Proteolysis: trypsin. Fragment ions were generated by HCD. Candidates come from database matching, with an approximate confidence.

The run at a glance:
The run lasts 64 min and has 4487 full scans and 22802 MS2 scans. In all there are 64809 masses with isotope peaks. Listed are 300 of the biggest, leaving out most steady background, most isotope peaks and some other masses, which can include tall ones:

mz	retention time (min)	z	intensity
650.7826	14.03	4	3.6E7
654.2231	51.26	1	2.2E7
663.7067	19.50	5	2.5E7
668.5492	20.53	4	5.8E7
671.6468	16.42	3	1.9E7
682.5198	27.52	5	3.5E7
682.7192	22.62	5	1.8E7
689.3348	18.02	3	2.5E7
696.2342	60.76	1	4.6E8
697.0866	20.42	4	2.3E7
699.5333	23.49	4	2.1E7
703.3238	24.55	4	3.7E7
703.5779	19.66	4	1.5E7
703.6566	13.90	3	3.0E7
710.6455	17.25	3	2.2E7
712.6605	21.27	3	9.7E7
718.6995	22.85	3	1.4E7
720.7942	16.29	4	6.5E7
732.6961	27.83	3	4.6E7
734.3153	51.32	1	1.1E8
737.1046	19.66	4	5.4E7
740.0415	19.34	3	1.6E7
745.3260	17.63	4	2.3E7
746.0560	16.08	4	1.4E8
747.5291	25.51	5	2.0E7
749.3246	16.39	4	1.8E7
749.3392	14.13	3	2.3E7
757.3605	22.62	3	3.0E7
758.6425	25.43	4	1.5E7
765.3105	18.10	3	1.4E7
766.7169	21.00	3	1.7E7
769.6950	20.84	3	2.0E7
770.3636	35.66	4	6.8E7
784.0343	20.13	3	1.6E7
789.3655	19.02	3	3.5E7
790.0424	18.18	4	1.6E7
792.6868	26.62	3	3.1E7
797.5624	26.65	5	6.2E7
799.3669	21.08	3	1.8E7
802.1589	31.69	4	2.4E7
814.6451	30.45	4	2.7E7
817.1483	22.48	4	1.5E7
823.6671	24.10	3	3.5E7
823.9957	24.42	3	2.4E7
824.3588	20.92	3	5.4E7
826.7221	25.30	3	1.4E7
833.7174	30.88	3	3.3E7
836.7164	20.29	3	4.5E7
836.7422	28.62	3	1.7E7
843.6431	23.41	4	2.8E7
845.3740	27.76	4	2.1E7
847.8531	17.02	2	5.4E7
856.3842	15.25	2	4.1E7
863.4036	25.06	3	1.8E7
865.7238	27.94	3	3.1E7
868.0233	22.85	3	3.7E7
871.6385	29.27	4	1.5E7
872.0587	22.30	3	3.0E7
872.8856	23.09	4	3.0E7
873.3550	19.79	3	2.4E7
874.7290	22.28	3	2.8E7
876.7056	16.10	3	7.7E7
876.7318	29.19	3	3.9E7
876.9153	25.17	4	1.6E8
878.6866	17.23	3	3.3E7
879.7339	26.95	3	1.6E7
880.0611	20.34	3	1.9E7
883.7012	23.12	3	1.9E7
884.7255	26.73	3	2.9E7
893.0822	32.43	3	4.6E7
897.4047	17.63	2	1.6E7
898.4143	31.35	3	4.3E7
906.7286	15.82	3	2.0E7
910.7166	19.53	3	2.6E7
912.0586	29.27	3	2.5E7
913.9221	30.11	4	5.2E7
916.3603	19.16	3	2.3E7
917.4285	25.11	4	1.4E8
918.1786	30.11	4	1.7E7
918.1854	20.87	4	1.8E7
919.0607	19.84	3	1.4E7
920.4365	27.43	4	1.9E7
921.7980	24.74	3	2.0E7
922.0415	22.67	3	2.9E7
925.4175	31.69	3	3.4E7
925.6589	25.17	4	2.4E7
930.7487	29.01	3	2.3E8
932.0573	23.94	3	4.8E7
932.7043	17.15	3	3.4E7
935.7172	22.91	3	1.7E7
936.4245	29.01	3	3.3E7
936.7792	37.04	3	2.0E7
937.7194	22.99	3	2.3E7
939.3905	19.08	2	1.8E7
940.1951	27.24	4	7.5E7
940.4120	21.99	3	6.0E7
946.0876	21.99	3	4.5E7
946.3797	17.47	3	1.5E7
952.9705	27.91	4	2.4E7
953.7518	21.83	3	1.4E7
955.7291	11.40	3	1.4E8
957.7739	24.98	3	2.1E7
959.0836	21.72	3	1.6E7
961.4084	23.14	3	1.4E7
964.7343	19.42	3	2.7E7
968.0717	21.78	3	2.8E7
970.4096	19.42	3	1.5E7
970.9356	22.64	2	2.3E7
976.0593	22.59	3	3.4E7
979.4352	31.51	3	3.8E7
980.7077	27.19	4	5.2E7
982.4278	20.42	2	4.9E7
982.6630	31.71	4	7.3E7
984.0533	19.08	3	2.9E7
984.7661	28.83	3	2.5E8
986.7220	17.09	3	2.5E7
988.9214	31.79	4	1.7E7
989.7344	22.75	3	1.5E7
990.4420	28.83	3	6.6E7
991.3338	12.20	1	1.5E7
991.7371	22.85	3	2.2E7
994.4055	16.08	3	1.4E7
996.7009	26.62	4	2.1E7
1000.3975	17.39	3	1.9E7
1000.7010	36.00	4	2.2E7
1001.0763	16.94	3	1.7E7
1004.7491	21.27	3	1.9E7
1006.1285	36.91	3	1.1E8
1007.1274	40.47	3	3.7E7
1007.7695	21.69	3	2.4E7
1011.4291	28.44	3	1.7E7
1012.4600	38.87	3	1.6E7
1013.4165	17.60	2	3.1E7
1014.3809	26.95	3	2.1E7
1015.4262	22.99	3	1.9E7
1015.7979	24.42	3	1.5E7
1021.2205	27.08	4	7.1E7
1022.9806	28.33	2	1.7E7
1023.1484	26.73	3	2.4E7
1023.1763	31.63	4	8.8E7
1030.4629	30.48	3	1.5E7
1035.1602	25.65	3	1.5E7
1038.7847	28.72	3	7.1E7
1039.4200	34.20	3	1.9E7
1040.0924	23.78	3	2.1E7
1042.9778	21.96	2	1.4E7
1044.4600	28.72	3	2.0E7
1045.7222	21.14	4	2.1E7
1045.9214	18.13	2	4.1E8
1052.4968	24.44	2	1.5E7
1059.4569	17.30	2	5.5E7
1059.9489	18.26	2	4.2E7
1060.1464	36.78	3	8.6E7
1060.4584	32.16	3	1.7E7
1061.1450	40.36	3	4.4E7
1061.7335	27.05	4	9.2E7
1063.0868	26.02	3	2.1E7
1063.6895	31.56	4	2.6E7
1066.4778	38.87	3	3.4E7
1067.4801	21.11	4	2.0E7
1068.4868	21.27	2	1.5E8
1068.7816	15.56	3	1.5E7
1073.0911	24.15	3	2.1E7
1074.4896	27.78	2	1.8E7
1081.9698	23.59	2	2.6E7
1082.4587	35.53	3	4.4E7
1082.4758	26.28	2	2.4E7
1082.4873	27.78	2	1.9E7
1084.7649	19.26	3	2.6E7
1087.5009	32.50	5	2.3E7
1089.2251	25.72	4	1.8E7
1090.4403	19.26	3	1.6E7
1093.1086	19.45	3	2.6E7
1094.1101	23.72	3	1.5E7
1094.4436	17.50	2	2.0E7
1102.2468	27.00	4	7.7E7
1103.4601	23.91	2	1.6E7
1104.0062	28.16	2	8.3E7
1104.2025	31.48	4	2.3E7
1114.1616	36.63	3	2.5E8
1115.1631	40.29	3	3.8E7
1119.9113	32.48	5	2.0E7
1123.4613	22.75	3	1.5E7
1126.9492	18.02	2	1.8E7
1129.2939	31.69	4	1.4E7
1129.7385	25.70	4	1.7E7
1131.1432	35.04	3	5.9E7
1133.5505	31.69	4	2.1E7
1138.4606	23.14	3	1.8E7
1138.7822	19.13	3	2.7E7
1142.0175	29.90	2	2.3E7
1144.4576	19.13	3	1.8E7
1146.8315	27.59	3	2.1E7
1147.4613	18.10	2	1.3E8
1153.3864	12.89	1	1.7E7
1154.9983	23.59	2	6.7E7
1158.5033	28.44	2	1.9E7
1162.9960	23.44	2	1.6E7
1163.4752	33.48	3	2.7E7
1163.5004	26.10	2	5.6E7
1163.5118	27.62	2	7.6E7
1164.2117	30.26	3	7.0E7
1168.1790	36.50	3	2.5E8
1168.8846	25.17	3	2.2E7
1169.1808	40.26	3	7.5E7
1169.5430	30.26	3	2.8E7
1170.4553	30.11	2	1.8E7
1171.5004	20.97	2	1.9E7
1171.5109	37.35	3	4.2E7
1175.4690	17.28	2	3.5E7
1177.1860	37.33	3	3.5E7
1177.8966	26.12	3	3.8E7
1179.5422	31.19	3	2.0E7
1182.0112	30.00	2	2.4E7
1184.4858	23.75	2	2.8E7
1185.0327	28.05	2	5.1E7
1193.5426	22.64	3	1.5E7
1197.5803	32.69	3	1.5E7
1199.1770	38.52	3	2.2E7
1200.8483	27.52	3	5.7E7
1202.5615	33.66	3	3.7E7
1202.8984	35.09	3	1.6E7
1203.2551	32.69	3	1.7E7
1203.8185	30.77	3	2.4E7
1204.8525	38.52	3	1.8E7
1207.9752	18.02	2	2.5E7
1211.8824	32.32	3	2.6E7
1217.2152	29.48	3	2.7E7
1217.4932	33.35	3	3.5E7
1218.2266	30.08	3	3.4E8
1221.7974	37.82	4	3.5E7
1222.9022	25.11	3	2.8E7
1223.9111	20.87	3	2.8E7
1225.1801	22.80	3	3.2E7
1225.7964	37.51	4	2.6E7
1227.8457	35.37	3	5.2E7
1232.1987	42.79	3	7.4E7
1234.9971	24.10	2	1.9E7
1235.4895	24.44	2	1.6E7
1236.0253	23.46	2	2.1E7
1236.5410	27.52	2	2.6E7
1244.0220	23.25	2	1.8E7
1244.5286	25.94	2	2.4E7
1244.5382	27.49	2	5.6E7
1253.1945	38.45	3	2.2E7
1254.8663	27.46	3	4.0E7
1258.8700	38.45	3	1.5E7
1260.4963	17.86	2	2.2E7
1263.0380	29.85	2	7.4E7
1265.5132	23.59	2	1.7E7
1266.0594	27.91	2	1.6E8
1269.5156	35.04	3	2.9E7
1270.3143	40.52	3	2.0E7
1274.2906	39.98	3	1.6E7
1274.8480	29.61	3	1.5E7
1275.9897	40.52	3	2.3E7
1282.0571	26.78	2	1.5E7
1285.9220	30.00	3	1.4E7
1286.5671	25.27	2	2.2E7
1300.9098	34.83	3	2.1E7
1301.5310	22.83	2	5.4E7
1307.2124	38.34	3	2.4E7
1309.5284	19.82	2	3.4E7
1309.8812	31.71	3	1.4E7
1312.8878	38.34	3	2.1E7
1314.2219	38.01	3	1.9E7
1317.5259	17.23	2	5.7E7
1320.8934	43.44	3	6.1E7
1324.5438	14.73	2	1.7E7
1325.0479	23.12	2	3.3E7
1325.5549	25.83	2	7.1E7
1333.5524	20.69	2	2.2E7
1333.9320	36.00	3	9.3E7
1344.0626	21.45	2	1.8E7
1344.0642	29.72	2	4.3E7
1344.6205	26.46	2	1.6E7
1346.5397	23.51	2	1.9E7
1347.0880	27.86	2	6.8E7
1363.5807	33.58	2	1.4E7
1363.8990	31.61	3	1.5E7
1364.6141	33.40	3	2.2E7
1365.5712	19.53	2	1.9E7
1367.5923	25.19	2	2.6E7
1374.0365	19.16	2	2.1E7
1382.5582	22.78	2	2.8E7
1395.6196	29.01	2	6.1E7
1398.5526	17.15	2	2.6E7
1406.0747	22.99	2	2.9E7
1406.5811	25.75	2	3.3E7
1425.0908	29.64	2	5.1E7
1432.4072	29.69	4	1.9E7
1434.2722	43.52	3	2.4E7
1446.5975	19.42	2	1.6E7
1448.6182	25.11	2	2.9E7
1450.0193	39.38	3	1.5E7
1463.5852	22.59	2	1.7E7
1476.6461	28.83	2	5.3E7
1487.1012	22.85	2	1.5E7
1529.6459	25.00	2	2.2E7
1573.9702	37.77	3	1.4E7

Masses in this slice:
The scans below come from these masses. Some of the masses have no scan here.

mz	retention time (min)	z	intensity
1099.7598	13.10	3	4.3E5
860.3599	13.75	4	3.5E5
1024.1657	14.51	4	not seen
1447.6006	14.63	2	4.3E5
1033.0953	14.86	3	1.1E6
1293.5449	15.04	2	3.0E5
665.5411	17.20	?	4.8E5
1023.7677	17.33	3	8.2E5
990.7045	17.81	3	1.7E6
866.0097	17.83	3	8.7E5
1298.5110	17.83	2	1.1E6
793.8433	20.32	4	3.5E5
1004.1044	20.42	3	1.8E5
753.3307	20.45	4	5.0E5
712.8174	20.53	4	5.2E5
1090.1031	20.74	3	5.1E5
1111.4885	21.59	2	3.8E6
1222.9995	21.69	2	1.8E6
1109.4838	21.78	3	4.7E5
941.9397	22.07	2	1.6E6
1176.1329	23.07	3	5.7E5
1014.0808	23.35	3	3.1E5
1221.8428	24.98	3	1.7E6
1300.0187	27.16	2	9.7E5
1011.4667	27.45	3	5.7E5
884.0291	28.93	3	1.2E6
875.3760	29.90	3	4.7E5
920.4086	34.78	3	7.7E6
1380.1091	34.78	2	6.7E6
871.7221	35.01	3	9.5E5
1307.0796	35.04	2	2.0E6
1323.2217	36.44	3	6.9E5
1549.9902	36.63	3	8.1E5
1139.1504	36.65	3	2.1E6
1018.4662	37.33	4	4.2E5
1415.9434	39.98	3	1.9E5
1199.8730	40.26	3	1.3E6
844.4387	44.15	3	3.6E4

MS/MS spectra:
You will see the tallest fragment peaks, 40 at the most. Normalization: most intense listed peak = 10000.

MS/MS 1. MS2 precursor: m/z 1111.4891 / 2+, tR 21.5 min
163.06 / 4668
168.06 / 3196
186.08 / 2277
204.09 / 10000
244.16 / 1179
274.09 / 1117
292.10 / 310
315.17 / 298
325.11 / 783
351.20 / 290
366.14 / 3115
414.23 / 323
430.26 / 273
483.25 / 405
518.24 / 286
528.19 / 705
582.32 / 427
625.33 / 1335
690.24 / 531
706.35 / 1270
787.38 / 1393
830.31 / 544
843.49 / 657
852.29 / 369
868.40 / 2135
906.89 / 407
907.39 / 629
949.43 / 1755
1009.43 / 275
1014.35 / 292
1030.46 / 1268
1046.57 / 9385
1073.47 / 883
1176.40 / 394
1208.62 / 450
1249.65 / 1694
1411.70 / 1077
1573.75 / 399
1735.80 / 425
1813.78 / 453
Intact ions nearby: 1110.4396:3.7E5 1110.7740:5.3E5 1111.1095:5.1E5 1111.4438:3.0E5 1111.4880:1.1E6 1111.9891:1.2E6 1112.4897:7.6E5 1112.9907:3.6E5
Sequences that fit: {"TVNVSVPK with an N-glycan of about 1378 Da, composition not settled": "90%"}
Explained peaks: 204.09 ox HexNAc; 1046.57 Y1; 168.06 ox HexNAc-2H2O; 366.14 ox HexHexNAc; 186.08 ox HexNAc-H2O; 868.40 Y5(2+); 1249.65 Y2; 787.38 Y4(2+); 625.33 Y2(2+); 706.35 Y3(2+); 244.16 y2; 1411.70 Y3; 528.19 ox Hex2HexNAc; 843.49 Y0; 582.32 b6-H2O; 1735.80 Y5; 483.25 b5-H2O; 1573.75 Y4; 414.23 b4; 315.17 b3; 430.26 y4

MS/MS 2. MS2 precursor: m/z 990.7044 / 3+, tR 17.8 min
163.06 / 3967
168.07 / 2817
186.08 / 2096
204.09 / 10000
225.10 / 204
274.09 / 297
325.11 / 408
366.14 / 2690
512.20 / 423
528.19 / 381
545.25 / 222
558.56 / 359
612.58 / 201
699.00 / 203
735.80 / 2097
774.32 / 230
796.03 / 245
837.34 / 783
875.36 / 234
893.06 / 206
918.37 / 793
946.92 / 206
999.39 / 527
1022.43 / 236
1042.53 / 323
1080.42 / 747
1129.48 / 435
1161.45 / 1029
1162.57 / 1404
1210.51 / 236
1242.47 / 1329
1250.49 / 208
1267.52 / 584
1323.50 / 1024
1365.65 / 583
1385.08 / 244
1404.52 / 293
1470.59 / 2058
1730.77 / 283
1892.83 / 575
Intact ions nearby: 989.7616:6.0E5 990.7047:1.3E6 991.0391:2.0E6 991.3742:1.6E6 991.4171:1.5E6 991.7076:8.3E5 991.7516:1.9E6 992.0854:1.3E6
Sequences that fit: not identified

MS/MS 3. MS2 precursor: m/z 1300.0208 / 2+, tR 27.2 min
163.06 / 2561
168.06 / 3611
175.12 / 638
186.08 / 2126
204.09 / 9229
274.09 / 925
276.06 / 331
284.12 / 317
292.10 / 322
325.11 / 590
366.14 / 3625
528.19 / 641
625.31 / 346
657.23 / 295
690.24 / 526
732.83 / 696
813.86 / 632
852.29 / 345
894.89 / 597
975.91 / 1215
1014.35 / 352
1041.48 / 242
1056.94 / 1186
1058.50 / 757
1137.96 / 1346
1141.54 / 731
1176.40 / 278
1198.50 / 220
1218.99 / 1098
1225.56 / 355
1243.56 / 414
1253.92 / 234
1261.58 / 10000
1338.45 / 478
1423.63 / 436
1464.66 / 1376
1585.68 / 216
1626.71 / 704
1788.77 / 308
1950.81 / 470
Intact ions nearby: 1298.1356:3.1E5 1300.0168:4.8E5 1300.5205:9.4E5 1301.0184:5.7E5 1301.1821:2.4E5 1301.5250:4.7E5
Sequences that fit: {"GYNVTYWR carrying about 1541 Da of N-glycan of unsettled composition": "90%"}
Explained peaks: 1261.58 Y1; 204.09 ox HexNAc; 366.14 ox HexHexNAc; 168.06 ox HexNAc-2H2O; 186.08 ox HexNAc-H2O; 1464.66 Y2; 975.91 Y5(2+); 1058.50 Y0; 1626.71 Y3; 732.83 Y2(2+); 528.19 ox Hex2HexNAc; 175.12 y1; 813.86 Y3(2+); 894.89 Y4(2+); 1950.81 Y5; 625.31 y4; 1788.77 Y4

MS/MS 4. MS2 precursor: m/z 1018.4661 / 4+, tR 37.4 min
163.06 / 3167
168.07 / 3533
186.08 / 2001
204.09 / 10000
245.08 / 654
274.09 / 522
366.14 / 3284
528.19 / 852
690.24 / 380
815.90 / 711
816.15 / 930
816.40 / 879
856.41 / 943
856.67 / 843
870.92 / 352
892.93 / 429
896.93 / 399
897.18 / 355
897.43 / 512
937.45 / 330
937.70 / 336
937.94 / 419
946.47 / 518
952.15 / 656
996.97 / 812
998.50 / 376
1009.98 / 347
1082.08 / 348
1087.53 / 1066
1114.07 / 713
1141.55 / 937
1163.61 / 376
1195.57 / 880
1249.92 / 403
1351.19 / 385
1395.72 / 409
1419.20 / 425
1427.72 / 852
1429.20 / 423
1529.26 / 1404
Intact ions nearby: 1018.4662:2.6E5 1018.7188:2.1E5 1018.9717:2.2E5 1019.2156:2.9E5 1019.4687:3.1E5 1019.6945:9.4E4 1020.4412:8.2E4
Sequences that fit: no peptide assigned

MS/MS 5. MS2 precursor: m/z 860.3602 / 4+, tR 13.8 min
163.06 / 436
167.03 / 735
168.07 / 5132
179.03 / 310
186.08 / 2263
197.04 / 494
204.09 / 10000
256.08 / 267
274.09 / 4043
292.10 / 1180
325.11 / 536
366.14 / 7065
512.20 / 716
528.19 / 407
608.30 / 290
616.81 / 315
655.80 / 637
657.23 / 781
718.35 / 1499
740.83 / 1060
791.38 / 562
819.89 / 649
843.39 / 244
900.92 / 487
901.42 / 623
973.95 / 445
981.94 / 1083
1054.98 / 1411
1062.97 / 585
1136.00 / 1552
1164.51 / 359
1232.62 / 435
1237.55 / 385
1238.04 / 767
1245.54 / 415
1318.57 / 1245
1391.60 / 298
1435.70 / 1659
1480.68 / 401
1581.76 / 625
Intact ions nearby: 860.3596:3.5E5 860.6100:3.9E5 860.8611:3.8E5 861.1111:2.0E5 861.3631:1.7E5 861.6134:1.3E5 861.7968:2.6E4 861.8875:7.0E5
Sequences that fit: no reliable match

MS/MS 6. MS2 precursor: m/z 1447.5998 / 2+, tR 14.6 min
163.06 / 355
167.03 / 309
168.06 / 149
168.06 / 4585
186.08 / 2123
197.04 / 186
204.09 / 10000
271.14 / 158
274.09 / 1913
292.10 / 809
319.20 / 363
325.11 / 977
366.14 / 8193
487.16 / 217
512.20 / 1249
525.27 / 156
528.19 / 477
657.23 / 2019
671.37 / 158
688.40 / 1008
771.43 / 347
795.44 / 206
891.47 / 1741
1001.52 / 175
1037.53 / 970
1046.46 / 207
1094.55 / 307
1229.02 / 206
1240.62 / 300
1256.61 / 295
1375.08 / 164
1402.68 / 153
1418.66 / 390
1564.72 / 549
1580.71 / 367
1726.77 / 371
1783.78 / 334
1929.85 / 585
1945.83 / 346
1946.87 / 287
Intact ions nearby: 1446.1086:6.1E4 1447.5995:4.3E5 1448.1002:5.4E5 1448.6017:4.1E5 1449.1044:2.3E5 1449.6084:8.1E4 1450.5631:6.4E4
Sequences that fit: {"VGNVTAK carrying about 2206 Da of N-glycan of unsettled composition": "90%"}
Explained peaks: 204.09 ox HexNAc; 366.14 ox HexHexNAc; 168.06 ox HexNAc-2H2O; 186.08 ox HexNAc-H2O; 657.23 ox HexHexNAcNeuAc; 274.09 ox NeuAc-H2O; 891.47 Y1; 512.20 ox HexHexNAcFuc; 688.40 Y0; 1037.53 Y1+Fuc; 292.10 ox NeuAc; 528.19 ox Hex2HexNAc; 1418.66 Y4; 1580.71 Y5; 319.20 y3; 1094.55 Y2; 1240.62 Y2+Fuc; 1256.61 Y3; 271.14 b3; 525.27 b6-NH3

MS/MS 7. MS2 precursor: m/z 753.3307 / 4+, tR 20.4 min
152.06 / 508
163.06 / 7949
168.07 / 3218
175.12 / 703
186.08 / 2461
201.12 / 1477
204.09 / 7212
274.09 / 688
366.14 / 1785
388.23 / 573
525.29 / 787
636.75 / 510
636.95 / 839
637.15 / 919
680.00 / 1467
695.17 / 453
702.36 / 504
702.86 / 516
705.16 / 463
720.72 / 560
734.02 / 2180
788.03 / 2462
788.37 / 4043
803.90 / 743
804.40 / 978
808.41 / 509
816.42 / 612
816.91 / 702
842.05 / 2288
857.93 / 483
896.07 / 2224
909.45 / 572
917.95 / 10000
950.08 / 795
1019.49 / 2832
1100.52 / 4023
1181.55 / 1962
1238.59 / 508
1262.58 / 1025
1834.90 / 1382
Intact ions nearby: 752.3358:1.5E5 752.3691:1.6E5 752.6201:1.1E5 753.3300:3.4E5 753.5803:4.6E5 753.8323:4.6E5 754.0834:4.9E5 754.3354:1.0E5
Sequences that fit: {"DLGPTLAN(+1378.48)STHHNVR": "90%"}
Explained peaks: 917.95 Y1(2+); 204.09 ox HexNAc; 788.37 Y4(3+) isotope; 1100.52 Y3(2+); 168.07 ox HexNAc-2H2O; 1019.49 Y2(2+); 788.03 Y4(3+); 186.08 ox HexNAc-H2O; 842.05 Y5(3+); 734.02 Y3(3+); 1181.55 Y4(2+); 366.14 ox HexHexNAc; 201.12 a2; 680.00 Y2(3+); 1834.90 Y1; 1262.58 Y5(2+); 525.29 y4; 175.12 y1; 816.91 Y0(2+) isotope; 816.42 Y0(2+); 388.23 y3; 702.86 y13(2+) isotope; 702.36 y13(2+)

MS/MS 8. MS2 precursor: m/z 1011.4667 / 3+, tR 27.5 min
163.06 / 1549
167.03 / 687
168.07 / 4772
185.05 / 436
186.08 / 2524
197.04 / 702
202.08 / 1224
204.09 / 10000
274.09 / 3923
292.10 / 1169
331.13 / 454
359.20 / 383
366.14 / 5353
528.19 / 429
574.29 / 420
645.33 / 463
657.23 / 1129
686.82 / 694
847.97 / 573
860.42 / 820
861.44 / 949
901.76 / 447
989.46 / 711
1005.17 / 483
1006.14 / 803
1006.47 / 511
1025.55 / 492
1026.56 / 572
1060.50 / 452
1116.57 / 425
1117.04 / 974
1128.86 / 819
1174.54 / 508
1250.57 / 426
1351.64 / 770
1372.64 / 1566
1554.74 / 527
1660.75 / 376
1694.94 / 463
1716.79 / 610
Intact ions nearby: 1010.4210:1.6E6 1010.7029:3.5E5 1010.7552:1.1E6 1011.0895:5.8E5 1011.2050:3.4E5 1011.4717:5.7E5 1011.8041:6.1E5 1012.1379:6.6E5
Sequences that fit: {"SNEPSGNNPPTHLSLDPTNAENTASQSPR": "90%"}
Explained peaks: 1372.64 y13; 202.08 b2; 1117.04 y21(2+); 860.42 y8; 1351.64 y26(2+); 989.46 y9; 686.82 y13(2+); 1174.54 y11; 645.33 y6; 331.13 b3; 1060.50 y10; 185.05 b2-NH3; 574.29 y5; 359.20 y3; 1660.75 b16

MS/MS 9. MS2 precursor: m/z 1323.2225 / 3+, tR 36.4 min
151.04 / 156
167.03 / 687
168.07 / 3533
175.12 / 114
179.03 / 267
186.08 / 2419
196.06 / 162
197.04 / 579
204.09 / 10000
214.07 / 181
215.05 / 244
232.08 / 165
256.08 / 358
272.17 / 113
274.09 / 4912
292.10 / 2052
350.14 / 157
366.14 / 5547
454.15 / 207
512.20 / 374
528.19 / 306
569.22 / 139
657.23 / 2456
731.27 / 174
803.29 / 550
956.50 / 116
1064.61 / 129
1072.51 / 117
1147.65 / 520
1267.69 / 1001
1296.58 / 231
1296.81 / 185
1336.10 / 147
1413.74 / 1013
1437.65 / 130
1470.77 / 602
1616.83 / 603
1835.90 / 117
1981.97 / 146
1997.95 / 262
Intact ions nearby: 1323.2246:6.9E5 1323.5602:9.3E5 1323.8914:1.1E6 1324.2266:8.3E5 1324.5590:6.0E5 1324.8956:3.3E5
Sequences that fit: unidentified

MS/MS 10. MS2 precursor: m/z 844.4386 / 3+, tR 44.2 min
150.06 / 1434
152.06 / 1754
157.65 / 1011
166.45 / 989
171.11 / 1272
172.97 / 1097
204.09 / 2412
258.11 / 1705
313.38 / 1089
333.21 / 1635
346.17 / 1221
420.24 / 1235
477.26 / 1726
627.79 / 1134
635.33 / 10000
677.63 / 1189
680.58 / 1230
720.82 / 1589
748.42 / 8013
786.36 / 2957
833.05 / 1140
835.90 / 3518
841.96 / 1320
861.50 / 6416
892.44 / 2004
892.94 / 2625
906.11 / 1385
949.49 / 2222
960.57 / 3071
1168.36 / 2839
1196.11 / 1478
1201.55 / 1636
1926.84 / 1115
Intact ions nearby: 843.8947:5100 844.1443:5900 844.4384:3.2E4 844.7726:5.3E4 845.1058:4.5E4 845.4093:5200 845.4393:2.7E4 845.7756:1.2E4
Sequences that fit: {"AADPTFVMGHAMATGLVLIGTGSSVK": "90%"}
Explained peaks: 635.33 y7; 748.42 y8; 861.50 y9; 835.90 b17(2+); 960.57 y10; 786.36 b16(2+); 892.94 b18(2+) isotope; 892.44 b18(2+); 477.26 y5; 258.11 b3; 333.21 y3; 720.82 b15-H2O(2+); 171.11 int. GL; 420.24 y4; 346.17 int. PTF

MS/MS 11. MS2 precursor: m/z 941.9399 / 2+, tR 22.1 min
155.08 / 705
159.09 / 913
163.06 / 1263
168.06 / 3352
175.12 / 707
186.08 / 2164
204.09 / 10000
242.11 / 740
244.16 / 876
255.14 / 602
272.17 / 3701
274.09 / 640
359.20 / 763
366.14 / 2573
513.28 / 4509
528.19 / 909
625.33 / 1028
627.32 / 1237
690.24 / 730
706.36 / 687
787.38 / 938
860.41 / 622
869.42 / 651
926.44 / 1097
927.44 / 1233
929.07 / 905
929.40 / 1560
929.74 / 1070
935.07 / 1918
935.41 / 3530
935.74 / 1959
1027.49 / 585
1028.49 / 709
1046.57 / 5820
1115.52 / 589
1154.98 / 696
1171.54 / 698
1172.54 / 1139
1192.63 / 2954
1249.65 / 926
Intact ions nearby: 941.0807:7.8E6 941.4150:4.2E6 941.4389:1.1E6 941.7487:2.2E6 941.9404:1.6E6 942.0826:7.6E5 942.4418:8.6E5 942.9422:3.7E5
Sequences that fit: no peptide assigned

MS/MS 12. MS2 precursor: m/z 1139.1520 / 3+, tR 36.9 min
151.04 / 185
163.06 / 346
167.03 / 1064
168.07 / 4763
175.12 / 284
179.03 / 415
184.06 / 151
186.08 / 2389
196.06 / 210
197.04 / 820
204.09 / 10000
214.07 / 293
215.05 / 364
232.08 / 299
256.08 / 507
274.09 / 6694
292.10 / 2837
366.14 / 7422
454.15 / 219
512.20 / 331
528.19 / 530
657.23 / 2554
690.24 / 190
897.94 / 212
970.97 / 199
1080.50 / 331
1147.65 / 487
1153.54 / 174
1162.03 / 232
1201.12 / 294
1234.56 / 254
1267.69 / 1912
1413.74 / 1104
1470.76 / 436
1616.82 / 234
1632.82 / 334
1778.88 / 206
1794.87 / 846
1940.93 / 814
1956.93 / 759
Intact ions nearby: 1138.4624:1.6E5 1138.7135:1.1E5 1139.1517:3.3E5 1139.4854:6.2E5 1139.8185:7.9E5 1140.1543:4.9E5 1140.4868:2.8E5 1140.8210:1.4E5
Sequences that fit: unassigned

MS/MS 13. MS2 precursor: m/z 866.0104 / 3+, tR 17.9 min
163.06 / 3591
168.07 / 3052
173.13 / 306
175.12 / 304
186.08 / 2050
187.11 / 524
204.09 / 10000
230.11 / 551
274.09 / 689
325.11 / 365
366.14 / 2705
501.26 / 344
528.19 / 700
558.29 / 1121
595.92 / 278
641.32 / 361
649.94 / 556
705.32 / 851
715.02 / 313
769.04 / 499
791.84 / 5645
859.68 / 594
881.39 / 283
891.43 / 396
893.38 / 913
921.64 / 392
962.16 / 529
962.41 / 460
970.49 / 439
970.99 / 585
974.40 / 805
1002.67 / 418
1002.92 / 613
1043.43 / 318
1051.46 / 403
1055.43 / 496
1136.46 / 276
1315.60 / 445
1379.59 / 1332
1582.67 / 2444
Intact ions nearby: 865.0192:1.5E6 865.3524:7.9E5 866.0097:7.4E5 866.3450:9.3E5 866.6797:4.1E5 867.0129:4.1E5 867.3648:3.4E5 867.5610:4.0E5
Sequences that fit: {"DVNC(+57.02)SVM(+15.99)GPQEK with an N-glycan of about 1216 Da, composition not settled": "90%"}
Explained peaks: 204.09 ox HexNAc; 791.84 Y1(2+); 168.07 ox HexNAc-2H2O; 366.14 ox HexHexNAc; 1582.67 Y1; 186.08 ox HexNAc-H2O; 1379.59 Y0; 558.29 y5; 893.38 Y2(2+); 705.32 y6; 974.40 Y3(2+); 528.19 ox Hex2HexNAc; 649.94 Y3(3+); 187.11 a2; 1055.43 Y4(2+); 1051.46 y9; 891.43 y8; 641.32 y6-CH4SO; 501.26 y4; 595.92 Y2(3+); 1136.46 Y5(2+)

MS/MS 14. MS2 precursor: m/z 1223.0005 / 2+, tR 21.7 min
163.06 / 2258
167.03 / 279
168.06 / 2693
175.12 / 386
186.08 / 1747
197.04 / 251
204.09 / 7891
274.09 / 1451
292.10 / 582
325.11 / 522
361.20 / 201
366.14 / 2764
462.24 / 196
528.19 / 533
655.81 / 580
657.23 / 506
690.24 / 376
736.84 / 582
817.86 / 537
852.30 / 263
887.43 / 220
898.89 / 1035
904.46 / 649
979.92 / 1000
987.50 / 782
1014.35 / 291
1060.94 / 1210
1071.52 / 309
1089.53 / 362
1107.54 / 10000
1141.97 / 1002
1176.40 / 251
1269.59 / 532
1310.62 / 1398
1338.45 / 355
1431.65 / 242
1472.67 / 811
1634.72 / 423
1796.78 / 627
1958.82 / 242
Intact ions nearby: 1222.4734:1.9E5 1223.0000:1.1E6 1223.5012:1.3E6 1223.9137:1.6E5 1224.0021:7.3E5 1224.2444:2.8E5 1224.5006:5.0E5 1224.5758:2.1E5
Sequences that fit: {"GASNLTWR plus an N-glycan near 1541 Da; its composition is open": "90%"}
Explained peaks: 1107.54 Y1; 204.09 ox HexNAc; 366.14 ox HexHexNAc; 168.06 ox HexNAc-2H2O; 186.08 ox HexNAc-H2O; 1310.62 Y2; 898.89 Y5(2+); 1472.67 Y3; 904.46 Y0; 1796.78 Y5; 736.84 Y3(2+); 655.81 Y2(2+); 817.86 Y4(2+); 528.19 ox Hex2HexNAc; 1634.72 Y4; 175.12 y1; 361.20 y2; 462.24 y3

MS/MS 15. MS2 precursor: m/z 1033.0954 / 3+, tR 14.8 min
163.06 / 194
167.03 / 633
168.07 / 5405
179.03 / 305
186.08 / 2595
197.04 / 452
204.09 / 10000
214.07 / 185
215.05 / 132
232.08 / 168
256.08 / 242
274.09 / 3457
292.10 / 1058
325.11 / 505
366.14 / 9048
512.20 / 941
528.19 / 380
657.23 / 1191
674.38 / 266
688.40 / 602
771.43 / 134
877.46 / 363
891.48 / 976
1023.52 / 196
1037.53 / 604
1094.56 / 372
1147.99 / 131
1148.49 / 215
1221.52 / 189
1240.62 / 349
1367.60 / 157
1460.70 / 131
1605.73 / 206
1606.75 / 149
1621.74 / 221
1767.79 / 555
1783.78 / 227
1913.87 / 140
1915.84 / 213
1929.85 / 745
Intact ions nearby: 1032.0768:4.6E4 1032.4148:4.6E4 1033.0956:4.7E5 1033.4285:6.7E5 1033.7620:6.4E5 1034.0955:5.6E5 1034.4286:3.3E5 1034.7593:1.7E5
Sequences that fit: none found

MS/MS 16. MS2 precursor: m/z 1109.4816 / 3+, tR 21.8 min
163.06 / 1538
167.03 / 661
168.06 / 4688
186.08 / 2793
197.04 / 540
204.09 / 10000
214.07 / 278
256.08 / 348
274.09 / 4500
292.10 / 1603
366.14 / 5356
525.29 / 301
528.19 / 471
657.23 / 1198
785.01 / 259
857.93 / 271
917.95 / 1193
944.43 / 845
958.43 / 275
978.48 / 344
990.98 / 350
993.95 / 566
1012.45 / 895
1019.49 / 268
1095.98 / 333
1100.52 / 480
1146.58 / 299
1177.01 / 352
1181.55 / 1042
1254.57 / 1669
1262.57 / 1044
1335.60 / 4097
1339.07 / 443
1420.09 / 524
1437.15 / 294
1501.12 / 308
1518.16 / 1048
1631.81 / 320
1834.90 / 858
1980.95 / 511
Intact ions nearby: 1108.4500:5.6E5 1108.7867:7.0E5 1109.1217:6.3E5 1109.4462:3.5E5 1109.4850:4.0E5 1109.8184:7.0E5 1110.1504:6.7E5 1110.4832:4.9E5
Sequences that fit: no confident match

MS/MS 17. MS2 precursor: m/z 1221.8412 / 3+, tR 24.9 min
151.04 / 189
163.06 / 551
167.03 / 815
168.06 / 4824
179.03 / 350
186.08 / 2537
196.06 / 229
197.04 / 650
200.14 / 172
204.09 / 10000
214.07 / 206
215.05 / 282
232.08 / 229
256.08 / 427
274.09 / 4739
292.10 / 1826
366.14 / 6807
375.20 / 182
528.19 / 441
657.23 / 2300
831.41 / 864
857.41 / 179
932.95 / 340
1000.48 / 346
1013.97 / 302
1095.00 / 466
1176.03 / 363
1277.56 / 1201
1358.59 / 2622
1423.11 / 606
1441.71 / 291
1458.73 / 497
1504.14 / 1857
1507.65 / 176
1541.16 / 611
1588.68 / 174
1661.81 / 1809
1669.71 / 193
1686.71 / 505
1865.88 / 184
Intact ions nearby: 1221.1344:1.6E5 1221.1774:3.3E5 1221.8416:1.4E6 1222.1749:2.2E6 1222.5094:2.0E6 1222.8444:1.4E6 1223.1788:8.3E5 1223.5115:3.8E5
Sequences that fit: unidentified

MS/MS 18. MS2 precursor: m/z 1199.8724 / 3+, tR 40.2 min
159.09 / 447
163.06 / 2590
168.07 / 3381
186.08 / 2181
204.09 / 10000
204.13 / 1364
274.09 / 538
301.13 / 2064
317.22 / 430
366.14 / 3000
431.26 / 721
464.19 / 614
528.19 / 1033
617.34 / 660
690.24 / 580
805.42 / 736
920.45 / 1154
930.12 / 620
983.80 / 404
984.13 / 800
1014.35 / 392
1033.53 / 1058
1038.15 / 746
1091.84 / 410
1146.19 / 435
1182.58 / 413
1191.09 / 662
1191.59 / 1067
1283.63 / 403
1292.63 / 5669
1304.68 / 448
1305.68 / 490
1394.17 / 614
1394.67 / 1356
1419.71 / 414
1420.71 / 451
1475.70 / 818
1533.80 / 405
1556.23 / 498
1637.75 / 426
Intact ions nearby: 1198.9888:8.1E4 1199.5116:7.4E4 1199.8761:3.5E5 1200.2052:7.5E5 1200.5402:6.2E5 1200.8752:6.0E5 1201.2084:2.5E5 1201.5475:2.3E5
Sequences that fit: {"YHYNASLLDGTLLDSTWNLGK carrying about 1216 Da of N-glycan of unsettled composition": "90%"}
Explained peaks: 204.09 ox HexNAc; 1292.63 Y1(2+); 168.07 ox HexNAc-2H2O; 366.14 ox HexHexNAc; 186.08 ox HexNAc-H2O; 301.13 b2; 204.13 y2; 1394.67 Y2(2+) isotope; 920.45 y8; 1191.59 Y0(2+) isotope; 1033.53 y9; 528.19 ox Hex2HexNAc; 984.13 Y3(3+) isotope; 805.42 y7; 431.26 y4; 1191.09 Y0(2+); 617.34 y5; 464.19 b3; 1394.17 Y2(2+); 1556.23 Y4(2+); 1305.68 y12 isotope; 1420.71 y13 isotope; 1304.68 y12; 159.09 immonium W; 317.22 y3; 1419.71 y13; 1091.84 Y5(3+); 983.80 Y3(3+)

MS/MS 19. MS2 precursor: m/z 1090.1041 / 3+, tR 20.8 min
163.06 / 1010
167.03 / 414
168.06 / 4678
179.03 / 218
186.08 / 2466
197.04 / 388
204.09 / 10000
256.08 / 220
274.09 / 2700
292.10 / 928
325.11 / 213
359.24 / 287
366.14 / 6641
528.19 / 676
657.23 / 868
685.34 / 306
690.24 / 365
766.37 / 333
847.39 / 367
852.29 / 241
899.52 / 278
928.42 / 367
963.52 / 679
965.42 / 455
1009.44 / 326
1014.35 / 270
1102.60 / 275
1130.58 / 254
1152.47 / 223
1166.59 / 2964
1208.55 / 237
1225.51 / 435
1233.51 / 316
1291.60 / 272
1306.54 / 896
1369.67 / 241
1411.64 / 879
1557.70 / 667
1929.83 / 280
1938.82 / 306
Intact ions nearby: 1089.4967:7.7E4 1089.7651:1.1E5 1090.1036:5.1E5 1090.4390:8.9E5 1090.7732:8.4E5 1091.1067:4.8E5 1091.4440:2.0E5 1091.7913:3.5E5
Sequences that fit: unassigned

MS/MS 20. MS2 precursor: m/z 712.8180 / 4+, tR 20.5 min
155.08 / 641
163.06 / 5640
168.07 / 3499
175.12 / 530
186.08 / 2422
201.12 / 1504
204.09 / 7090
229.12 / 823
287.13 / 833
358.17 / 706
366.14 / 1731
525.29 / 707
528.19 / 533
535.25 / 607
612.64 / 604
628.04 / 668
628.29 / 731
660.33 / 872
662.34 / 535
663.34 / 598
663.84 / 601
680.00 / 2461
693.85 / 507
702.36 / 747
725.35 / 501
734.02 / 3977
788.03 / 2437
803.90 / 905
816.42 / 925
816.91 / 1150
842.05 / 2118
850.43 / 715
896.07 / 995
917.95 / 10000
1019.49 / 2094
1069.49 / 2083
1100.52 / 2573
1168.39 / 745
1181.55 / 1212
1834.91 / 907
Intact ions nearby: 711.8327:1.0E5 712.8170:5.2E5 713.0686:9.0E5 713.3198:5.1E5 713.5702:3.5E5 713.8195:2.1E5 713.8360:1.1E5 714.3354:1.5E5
Sequences that fit: {"DLGPTLAN(+1216.42)STHHNVR": "90%"}
Explained peaks: 917.95 Y1(2+); 204.09 ox HexNAc; 734.02 Y3(3+); 168.07 ox HexNAc-2H2O; 1100.52 Y3(2+); 680.00 Y2(3+); 788.03 Y4(3+); 186.08 ox HexNAc-H2O; 842.05 Y5(3+); 1019.49 Y2(2+); 366.14 ox HexHexNAc; 201.12 a2; 1181.55 Y4(2+); 816.91 Y0(2+) isotope; 816.42 Y0(2+); 1834.91 Y1; 229.12 b2; 702.36 y13(2+); 850.43 y7; 525.29 y4; 155.08 int. GP; 662.34 y5; 528.19 ox Hex2HexNAc; 175.12 y1; 693.85 y13-NH3(2+)

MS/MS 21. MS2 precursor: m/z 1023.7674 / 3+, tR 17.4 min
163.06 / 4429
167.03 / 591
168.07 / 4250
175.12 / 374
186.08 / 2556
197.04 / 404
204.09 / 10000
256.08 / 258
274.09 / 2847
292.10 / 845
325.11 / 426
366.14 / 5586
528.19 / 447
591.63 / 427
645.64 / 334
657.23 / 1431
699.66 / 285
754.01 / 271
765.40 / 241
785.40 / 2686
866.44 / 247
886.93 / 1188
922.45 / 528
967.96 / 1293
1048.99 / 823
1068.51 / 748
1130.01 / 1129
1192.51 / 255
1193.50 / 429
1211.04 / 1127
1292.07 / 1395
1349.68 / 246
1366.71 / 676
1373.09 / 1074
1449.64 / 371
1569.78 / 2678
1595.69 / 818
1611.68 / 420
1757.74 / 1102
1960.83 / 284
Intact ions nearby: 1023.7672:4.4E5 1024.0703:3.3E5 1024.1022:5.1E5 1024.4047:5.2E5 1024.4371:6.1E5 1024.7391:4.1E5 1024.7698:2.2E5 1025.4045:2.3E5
Sequences that fit: {"VVNSTTGPGEHLR plus an N-glycan near 1703 Da; its composition is open": "90%"}
Explained peaks: 204.09 ox HexNAc; 366.14 ox HexHexNAc; 168.07 ox HexNAc-2H2O; 785.40 Y1(2+); 1569.78 Y1; 186.08 ox HexNAc-H2O; 967.96 Y3(2+); 886.93 Y2(2+); 1130.01 Y5(2+); 1048.99 Y4(2+); 1366.71 Y0; 528.19 ox Hex2HexNAc; 591.63 Y2(3+); 175.12 y1; 645.64 Y3(3+); 699.66 Y4(3+); 866.44 y8; 765.40 y7

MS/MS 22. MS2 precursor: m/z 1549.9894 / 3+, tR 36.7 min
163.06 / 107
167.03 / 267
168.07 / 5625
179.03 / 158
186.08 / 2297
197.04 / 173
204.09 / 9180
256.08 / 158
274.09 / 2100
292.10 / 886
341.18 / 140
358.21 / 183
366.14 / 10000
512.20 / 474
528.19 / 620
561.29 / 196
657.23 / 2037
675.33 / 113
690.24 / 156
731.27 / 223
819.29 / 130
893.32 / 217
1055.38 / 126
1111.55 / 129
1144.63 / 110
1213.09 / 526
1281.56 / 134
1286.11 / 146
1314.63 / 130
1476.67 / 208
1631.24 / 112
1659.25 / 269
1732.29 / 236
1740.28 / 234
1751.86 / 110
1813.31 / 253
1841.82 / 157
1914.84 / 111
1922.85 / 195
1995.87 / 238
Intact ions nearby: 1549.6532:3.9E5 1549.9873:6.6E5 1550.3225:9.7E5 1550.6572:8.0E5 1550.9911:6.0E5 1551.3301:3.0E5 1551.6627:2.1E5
Sequences that fit: unassigned

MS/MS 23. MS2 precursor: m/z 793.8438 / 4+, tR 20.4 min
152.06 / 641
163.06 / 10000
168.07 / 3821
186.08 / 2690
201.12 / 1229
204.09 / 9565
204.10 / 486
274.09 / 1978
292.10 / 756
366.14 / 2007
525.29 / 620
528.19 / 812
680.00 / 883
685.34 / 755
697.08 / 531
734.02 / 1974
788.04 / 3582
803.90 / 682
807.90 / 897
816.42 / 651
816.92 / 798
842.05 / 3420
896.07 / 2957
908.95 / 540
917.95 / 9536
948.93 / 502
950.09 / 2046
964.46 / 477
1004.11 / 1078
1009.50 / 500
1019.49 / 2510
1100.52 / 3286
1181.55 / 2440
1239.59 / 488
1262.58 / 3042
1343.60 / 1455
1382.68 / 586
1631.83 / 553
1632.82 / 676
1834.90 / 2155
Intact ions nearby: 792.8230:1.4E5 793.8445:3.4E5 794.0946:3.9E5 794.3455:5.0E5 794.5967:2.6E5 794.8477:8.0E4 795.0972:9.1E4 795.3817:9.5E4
Sequences that fit: unidentified

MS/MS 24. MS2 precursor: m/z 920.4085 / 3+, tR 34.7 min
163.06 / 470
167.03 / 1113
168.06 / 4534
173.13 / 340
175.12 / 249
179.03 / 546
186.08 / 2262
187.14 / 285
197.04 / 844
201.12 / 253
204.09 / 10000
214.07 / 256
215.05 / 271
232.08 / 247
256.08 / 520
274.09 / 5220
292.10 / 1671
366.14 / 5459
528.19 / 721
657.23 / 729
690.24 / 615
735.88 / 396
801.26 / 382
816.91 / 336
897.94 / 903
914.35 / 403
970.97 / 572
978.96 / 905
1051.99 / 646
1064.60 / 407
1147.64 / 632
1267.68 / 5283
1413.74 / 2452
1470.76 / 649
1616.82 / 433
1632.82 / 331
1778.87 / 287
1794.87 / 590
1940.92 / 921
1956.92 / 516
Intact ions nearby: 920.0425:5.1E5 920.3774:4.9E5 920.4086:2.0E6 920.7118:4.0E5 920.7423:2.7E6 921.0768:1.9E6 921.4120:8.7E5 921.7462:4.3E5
Sequences that fit: unassigned

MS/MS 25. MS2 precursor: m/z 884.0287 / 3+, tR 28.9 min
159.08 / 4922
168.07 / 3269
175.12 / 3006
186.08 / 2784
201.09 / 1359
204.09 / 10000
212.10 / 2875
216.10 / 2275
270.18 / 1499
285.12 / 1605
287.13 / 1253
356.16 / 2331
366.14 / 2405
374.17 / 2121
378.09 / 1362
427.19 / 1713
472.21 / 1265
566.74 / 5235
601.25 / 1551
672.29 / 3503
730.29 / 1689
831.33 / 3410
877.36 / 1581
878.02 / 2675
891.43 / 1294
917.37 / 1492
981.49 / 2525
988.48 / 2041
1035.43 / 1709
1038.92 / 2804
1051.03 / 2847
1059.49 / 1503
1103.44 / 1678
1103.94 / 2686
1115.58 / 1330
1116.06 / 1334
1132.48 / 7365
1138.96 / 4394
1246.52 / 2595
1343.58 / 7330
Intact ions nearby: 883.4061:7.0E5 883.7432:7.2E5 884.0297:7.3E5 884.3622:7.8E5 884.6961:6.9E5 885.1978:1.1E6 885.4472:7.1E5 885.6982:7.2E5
Sequences that fit: {"SASGAAEDGAC(+57.02)GC(+57.02)LPNPGTFEEC(+57.02)HR": "99%"}
Explained peaks: 1132.48 y9; 1343.58 y11; 566.74 y9(2+); 159.08 b2; 1138.96 y20(2+); 672.29 y11(2+); 831.33 y23(3+); 175.12 y1; 212.10 int. PN; 1038.92 y18(2+); 1103.94 y19(2+) isotope; 878.02 parent-H2O(3+); 1246.52 y10; 356.16 b5-H2O; 216.10 int. ASG; 374.17 b5; 427.19 b6-H2O; 1035.43 y8; 730.29 y5; 1103.44 y19(2+); 285.12 b4-H2O; 877.36 y6; 601.25 y4; 917.37 y15(2+); 378.09 int. C(+57.02)GC(+57.02); 201.09 int. AE; 472.21 y3; 287.13 int. ASGA

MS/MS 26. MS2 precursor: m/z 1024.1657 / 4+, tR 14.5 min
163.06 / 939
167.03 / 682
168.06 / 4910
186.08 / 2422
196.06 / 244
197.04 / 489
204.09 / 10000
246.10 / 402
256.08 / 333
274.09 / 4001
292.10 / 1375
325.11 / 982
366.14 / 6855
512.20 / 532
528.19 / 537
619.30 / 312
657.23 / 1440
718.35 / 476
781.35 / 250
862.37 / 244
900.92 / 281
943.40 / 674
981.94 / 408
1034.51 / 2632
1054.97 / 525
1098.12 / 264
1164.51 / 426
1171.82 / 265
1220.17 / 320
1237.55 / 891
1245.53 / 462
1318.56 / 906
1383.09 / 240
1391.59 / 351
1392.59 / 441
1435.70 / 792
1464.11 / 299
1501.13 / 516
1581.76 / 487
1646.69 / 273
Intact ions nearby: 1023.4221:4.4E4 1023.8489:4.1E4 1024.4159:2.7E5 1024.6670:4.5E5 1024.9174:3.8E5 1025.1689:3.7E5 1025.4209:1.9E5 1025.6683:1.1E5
Sequences that fit: no peptide assigned

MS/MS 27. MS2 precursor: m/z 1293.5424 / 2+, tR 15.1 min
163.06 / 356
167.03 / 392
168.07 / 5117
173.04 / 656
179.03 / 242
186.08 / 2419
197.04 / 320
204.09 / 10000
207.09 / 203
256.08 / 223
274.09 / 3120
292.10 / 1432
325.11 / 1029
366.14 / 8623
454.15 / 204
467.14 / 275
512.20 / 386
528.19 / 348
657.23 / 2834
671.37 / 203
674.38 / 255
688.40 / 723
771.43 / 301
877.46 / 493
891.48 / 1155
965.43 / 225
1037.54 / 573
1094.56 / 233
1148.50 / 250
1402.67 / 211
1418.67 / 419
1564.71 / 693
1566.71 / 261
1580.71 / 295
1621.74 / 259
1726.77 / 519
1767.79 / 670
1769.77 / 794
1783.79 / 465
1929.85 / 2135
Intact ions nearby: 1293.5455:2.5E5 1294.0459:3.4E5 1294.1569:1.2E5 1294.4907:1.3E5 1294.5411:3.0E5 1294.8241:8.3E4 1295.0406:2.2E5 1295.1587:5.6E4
Sequences that fit: unassigned

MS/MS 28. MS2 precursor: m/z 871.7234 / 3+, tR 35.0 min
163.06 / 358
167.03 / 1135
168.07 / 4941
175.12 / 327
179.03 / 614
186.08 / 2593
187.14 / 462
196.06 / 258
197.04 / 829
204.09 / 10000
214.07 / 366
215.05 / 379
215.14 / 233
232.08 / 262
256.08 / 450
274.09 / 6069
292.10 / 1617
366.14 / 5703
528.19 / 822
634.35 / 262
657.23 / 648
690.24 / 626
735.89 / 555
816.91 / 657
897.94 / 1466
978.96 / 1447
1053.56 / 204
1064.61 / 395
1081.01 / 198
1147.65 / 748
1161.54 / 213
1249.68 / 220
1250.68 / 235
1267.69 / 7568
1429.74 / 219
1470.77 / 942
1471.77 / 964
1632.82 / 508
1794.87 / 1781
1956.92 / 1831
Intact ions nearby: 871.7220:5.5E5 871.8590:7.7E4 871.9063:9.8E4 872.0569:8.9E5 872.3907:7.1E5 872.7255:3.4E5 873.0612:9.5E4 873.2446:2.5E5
Sequences that fit: {"TLTLFN(+1548.54)VTR": "90%"}
Explained peaks: 204.09 ox HexNAc; 1267.69 Y1; 274.09 ox NeuAc-H2O; 366.14 ox HexHexNAc; 168.07 ox HexNAc-2H2O; 186.08 ox HexNAc-H2O; 1956.92 Y5; 1794.87 Y4; 292.10 ox NeuAc; 897.94 Y4(2+); 978.96 Y5(2+); 1471.77 Y2 isotope; 1470.77 Y2; 528.19 ox Hex2HexNAc; 816.91 Y3(2+); 657.23 ox HexHexNAcNeuAc; 735.89 Y2(2+); 1632.82 Y3; 187.14 a2; 1064.61 Y0; 175.12 y1; 634.35 Y1(2+); 215.14 b2

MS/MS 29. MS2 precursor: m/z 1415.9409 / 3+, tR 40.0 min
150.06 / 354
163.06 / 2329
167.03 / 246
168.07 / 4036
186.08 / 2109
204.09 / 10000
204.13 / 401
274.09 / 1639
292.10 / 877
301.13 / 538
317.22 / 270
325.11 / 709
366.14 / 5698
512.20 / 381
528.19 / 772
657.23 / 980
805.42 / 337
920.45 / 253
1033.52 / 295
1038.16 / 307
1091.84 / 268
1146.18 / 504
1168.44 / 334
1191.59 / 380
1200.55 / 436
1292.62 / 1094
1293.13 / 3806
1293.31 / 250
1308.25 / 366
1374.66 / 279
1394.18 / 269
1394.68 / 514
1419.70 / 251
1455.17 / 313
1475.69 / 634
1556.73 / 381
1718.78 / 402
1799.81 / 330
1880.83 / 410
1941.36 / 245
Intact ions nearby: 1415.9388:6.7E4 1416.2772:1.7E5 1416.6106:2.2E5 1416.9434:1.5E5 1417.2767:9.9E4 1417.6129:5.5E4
Sequences that fit: {"YHYNASLLDGTLLDSTWNLGK plus an N-glycan near 1865 Da; its composition is open": "90%"}
Explained peaks: 204.09 ox HexNAc; 366.14 ox HexHexNAc; 168.07 ox HexNAc-2H2O; 186.08 ox HexNAc-H2O; 1292.62 Y1(2+); 528.19 ox Hex2HexNAc; 301.13 b2; 1394.68 Y2(2+) isotope; 204.13 y2; 805.42 y7; 1033.52 y9; 317.22 y3; 1394.18 Y2(2+); 1091.84 Y5(3+); 920.45 y8; 1419.70 y13

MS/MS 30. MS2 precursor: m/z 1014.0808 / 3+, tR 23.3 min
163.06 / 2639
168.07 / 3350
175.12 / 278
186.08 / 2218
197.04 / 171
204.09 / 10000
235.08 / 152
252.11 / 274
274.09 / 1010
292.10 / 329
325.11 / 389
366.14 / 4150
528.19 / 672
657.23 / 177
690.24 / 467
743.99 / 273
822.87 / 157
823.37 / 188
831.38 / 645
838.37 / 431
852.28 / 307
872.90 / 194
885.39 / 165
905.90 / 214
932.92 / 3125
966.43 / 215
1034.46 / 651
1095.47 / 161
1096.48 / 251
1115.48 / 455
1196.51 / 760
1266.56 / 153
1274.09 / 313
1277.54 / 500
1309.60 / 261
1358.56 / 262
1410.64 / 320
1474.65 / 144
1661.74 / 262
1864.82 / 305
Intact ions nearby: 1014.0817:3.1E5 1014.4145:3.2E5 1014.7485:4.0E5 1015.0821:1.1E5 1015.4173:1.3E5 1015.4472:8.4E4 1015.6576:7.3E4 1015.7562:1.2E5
Sequences that fit: {"NHTITEQPMC(+57.02)FQR plus an N-glycan near 1378 Da; its composition is open": "90%"}
Explained peaks: 204.09 ox HexNAc; 366.14 ox HexHexNAc; 168.07 ox HexNAc-2H2O; 932.92 Y1(2+); 186.08 ox HexNAc-H2O; 1196.51 y9; 528.19 ox Hex2HexNAc; 831.38 Y0(2+); 1277.54 Y5(2+); 1115.48 Y3(2+); 838.37 y6; 1410.64 y11; 1864.82 Y1; 175.12 y1; 252.11 b2; 743.99 Y3(3+); 1661.74 Y0; 1309.60 y10; 966.43 y7; 1095.47 y8; 235.08 b2-NH3

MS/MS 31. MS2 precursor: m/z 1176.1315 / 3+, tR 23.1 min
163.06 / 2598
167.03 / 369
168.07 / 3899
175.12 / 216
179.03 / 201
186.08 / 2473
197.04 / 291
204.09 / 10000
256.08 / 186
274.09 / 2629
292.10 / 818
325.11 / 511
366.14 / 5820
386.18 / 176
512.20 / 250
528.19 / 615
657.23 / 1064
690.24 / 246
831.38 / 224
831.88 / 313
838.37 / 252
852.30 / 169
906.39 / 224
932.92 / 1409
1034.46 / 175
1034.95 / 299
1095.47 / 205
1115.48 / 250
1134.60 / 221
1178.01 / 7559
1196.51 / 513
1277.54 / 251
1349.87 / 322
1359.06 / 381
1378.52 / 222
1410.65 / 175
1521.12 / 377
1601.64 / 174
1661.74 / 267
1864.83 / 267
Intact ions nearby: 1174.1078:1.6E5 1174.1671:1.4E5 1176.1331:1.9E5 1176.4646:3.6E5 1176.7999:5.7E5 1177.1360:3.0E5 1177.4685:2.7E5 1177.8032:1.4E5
Sequences that fit: {"NHTITEQPMC(+57.02)FQR, glycosylated (about 1865 Da of glycan, composition uncertain)": "90%"}
Explained peaks: 204.09 ox HexNAc; 366.14 ox HexHexNAc; 168.07 ox HexNAc-2H2O; 186.08 ox HexNAc-H2O; 932.92 Y1(2+); 528.19 ox Hex2HexNAc; 1196.51 y9; 831.88 Y0(2+) isotope; 1661.74 Y0; 1864.83 Y1; 838.37 y6; 1277.54 Y5(2+); 1115.48 Y3(2+); 831.38 Y0(2+); 175.12 y1; 1095.47 y8; 1410.65 y11

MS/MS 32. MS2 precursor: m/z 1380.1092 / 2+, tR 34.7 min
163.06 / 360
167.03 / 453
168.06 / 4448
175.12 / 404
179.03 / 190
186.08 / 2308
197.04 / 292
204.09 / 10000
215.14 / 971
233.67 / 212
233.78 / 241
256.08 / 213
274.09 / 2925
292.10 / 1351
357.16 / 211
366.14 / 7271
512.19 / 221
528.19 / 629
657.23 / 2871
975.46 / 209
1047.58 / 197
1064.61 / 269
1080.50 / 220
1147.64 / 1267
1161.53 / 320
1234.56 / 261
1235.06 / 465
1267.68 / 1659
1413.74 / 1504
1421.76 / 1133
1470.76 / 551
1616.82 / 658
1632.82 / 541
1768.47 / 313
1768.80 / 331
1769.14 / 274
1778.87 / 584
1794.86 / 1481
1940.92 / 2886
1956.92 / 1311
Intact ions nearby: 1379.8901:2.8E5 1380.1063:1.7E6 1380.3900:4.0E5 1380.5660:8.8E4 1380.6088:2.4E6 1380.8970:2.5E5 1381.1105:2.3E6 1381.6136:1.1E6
Sequences that fit: {"TLTLFN(+1694.60)VTR": "90%"}
Explained peaks: 204.09 ox HexNAc; 366.14 ox HexHexNAc; 168.06 ox HexNAc-2H2O; 274.09 ox NeuAc-H2O; 657.23 ox HexHexNAcNeuAc; 186.08 ox HexNAc-H2O; 1267.68 Y1; 1413.74 Y1+Fuc; 1794.86 Y4; 292.10 ox NeuAc; 1956.92 Y5; 215.14 b2; 1616.82 Y2+Fuc; 528.19 ox Hex2HexNAc; 1470.76 Y2; 1632.82 Y3; 175.12 y1; 1064.61 Y0; 512.19 ox HexHexNAcFuc

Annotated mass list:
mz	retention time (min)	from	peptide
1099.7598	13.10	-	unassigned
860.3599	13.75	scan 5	unassigned
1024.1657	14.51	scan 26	unassigned
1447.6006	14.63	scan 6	VGNVTAK carrying about 2206 Da of N-glycan of unsettled composition
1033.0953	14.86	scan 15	unassigned
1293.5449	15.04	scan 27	unassigned
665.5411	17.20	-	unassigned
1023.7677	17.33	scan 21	VVNSTTGPGEHLR, glycosylated (about 1703 Da of glycan, composition uncertain)
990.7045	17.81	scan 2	unassigned
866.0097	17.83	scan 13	DVNC(+57.02)SVM(+15.99)GPQEK plus an N-glycan near 1216 Da; its composition is open
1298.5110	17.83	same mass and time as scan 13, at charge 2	DVNC(+57.02)SVM(+15.99)GPQEK with an N-glycan of about 1216 Da, composition not settled
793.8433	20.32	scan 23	unassigned
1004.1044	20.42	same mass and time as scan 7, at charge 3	DLGPTLAN(+1378.48)STHHNVR
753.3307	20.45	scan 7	DLGPTLAN(+1378.48)STHHNVR
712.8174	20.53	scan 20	DLGPTLAN(+1216.42)STHHNVR
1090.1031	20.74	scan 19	unassigned
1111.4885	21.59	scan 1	TVNVSVPK plus an N-glycan near 1378 Da; its composition is open
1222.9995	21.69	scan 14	GASNLTWR, glycosylated (about 1541 Da of glycan, composition uncertain)
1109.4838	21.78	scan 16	unassigned
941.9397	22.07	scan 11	unassigned
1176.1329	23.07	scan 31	NHTITEQPMC(+57.02)FQR with an N-glycan of about 1865 Da, composition not settled
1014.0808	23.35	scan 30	NHTITEQPMC(+57.02)FQR, glycosylated (about 1378 Da of glycan, composition uncertain)
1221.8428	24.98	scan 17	unassigned
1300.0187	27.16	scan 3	GYNVTYWR, glycosylated (about 1541 Da of glycan, composition uncertain)
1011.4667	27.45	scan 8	SNEPSGNNPPTHLSLDPTNAENTASQSPR
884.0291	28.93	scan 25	SASGAAEDGAC(+57.02)GC(+57.02)LPNPGTFEEC(+57.02)HR
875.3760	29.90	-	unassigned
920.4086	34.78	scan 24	unassigned
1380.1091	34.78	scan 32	TLTLFN(+1694.60)VTR
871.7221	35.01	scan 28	TLTLFN(+1548.54)VTR
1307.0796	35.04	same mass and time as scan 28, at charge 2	TLTLFN(+1548.54)VTR
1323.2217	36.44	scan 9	unassigned
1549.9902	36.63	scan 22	unassigned
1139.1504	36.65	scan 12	unassigned
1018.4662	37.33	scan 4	unassigned
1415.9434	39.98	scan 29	YHYNASLLDGTLLDSTWNLGK, glycosylated (about 1865 Da of glycan, composition uncertain)
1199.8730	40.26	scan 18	YHYNASLLDGTLLDSTWNLGK plus an N-glycan near 1216 Da; its composition is open
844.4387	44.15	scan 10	AADPTFVMGHAMATGLVLIGTGSSVK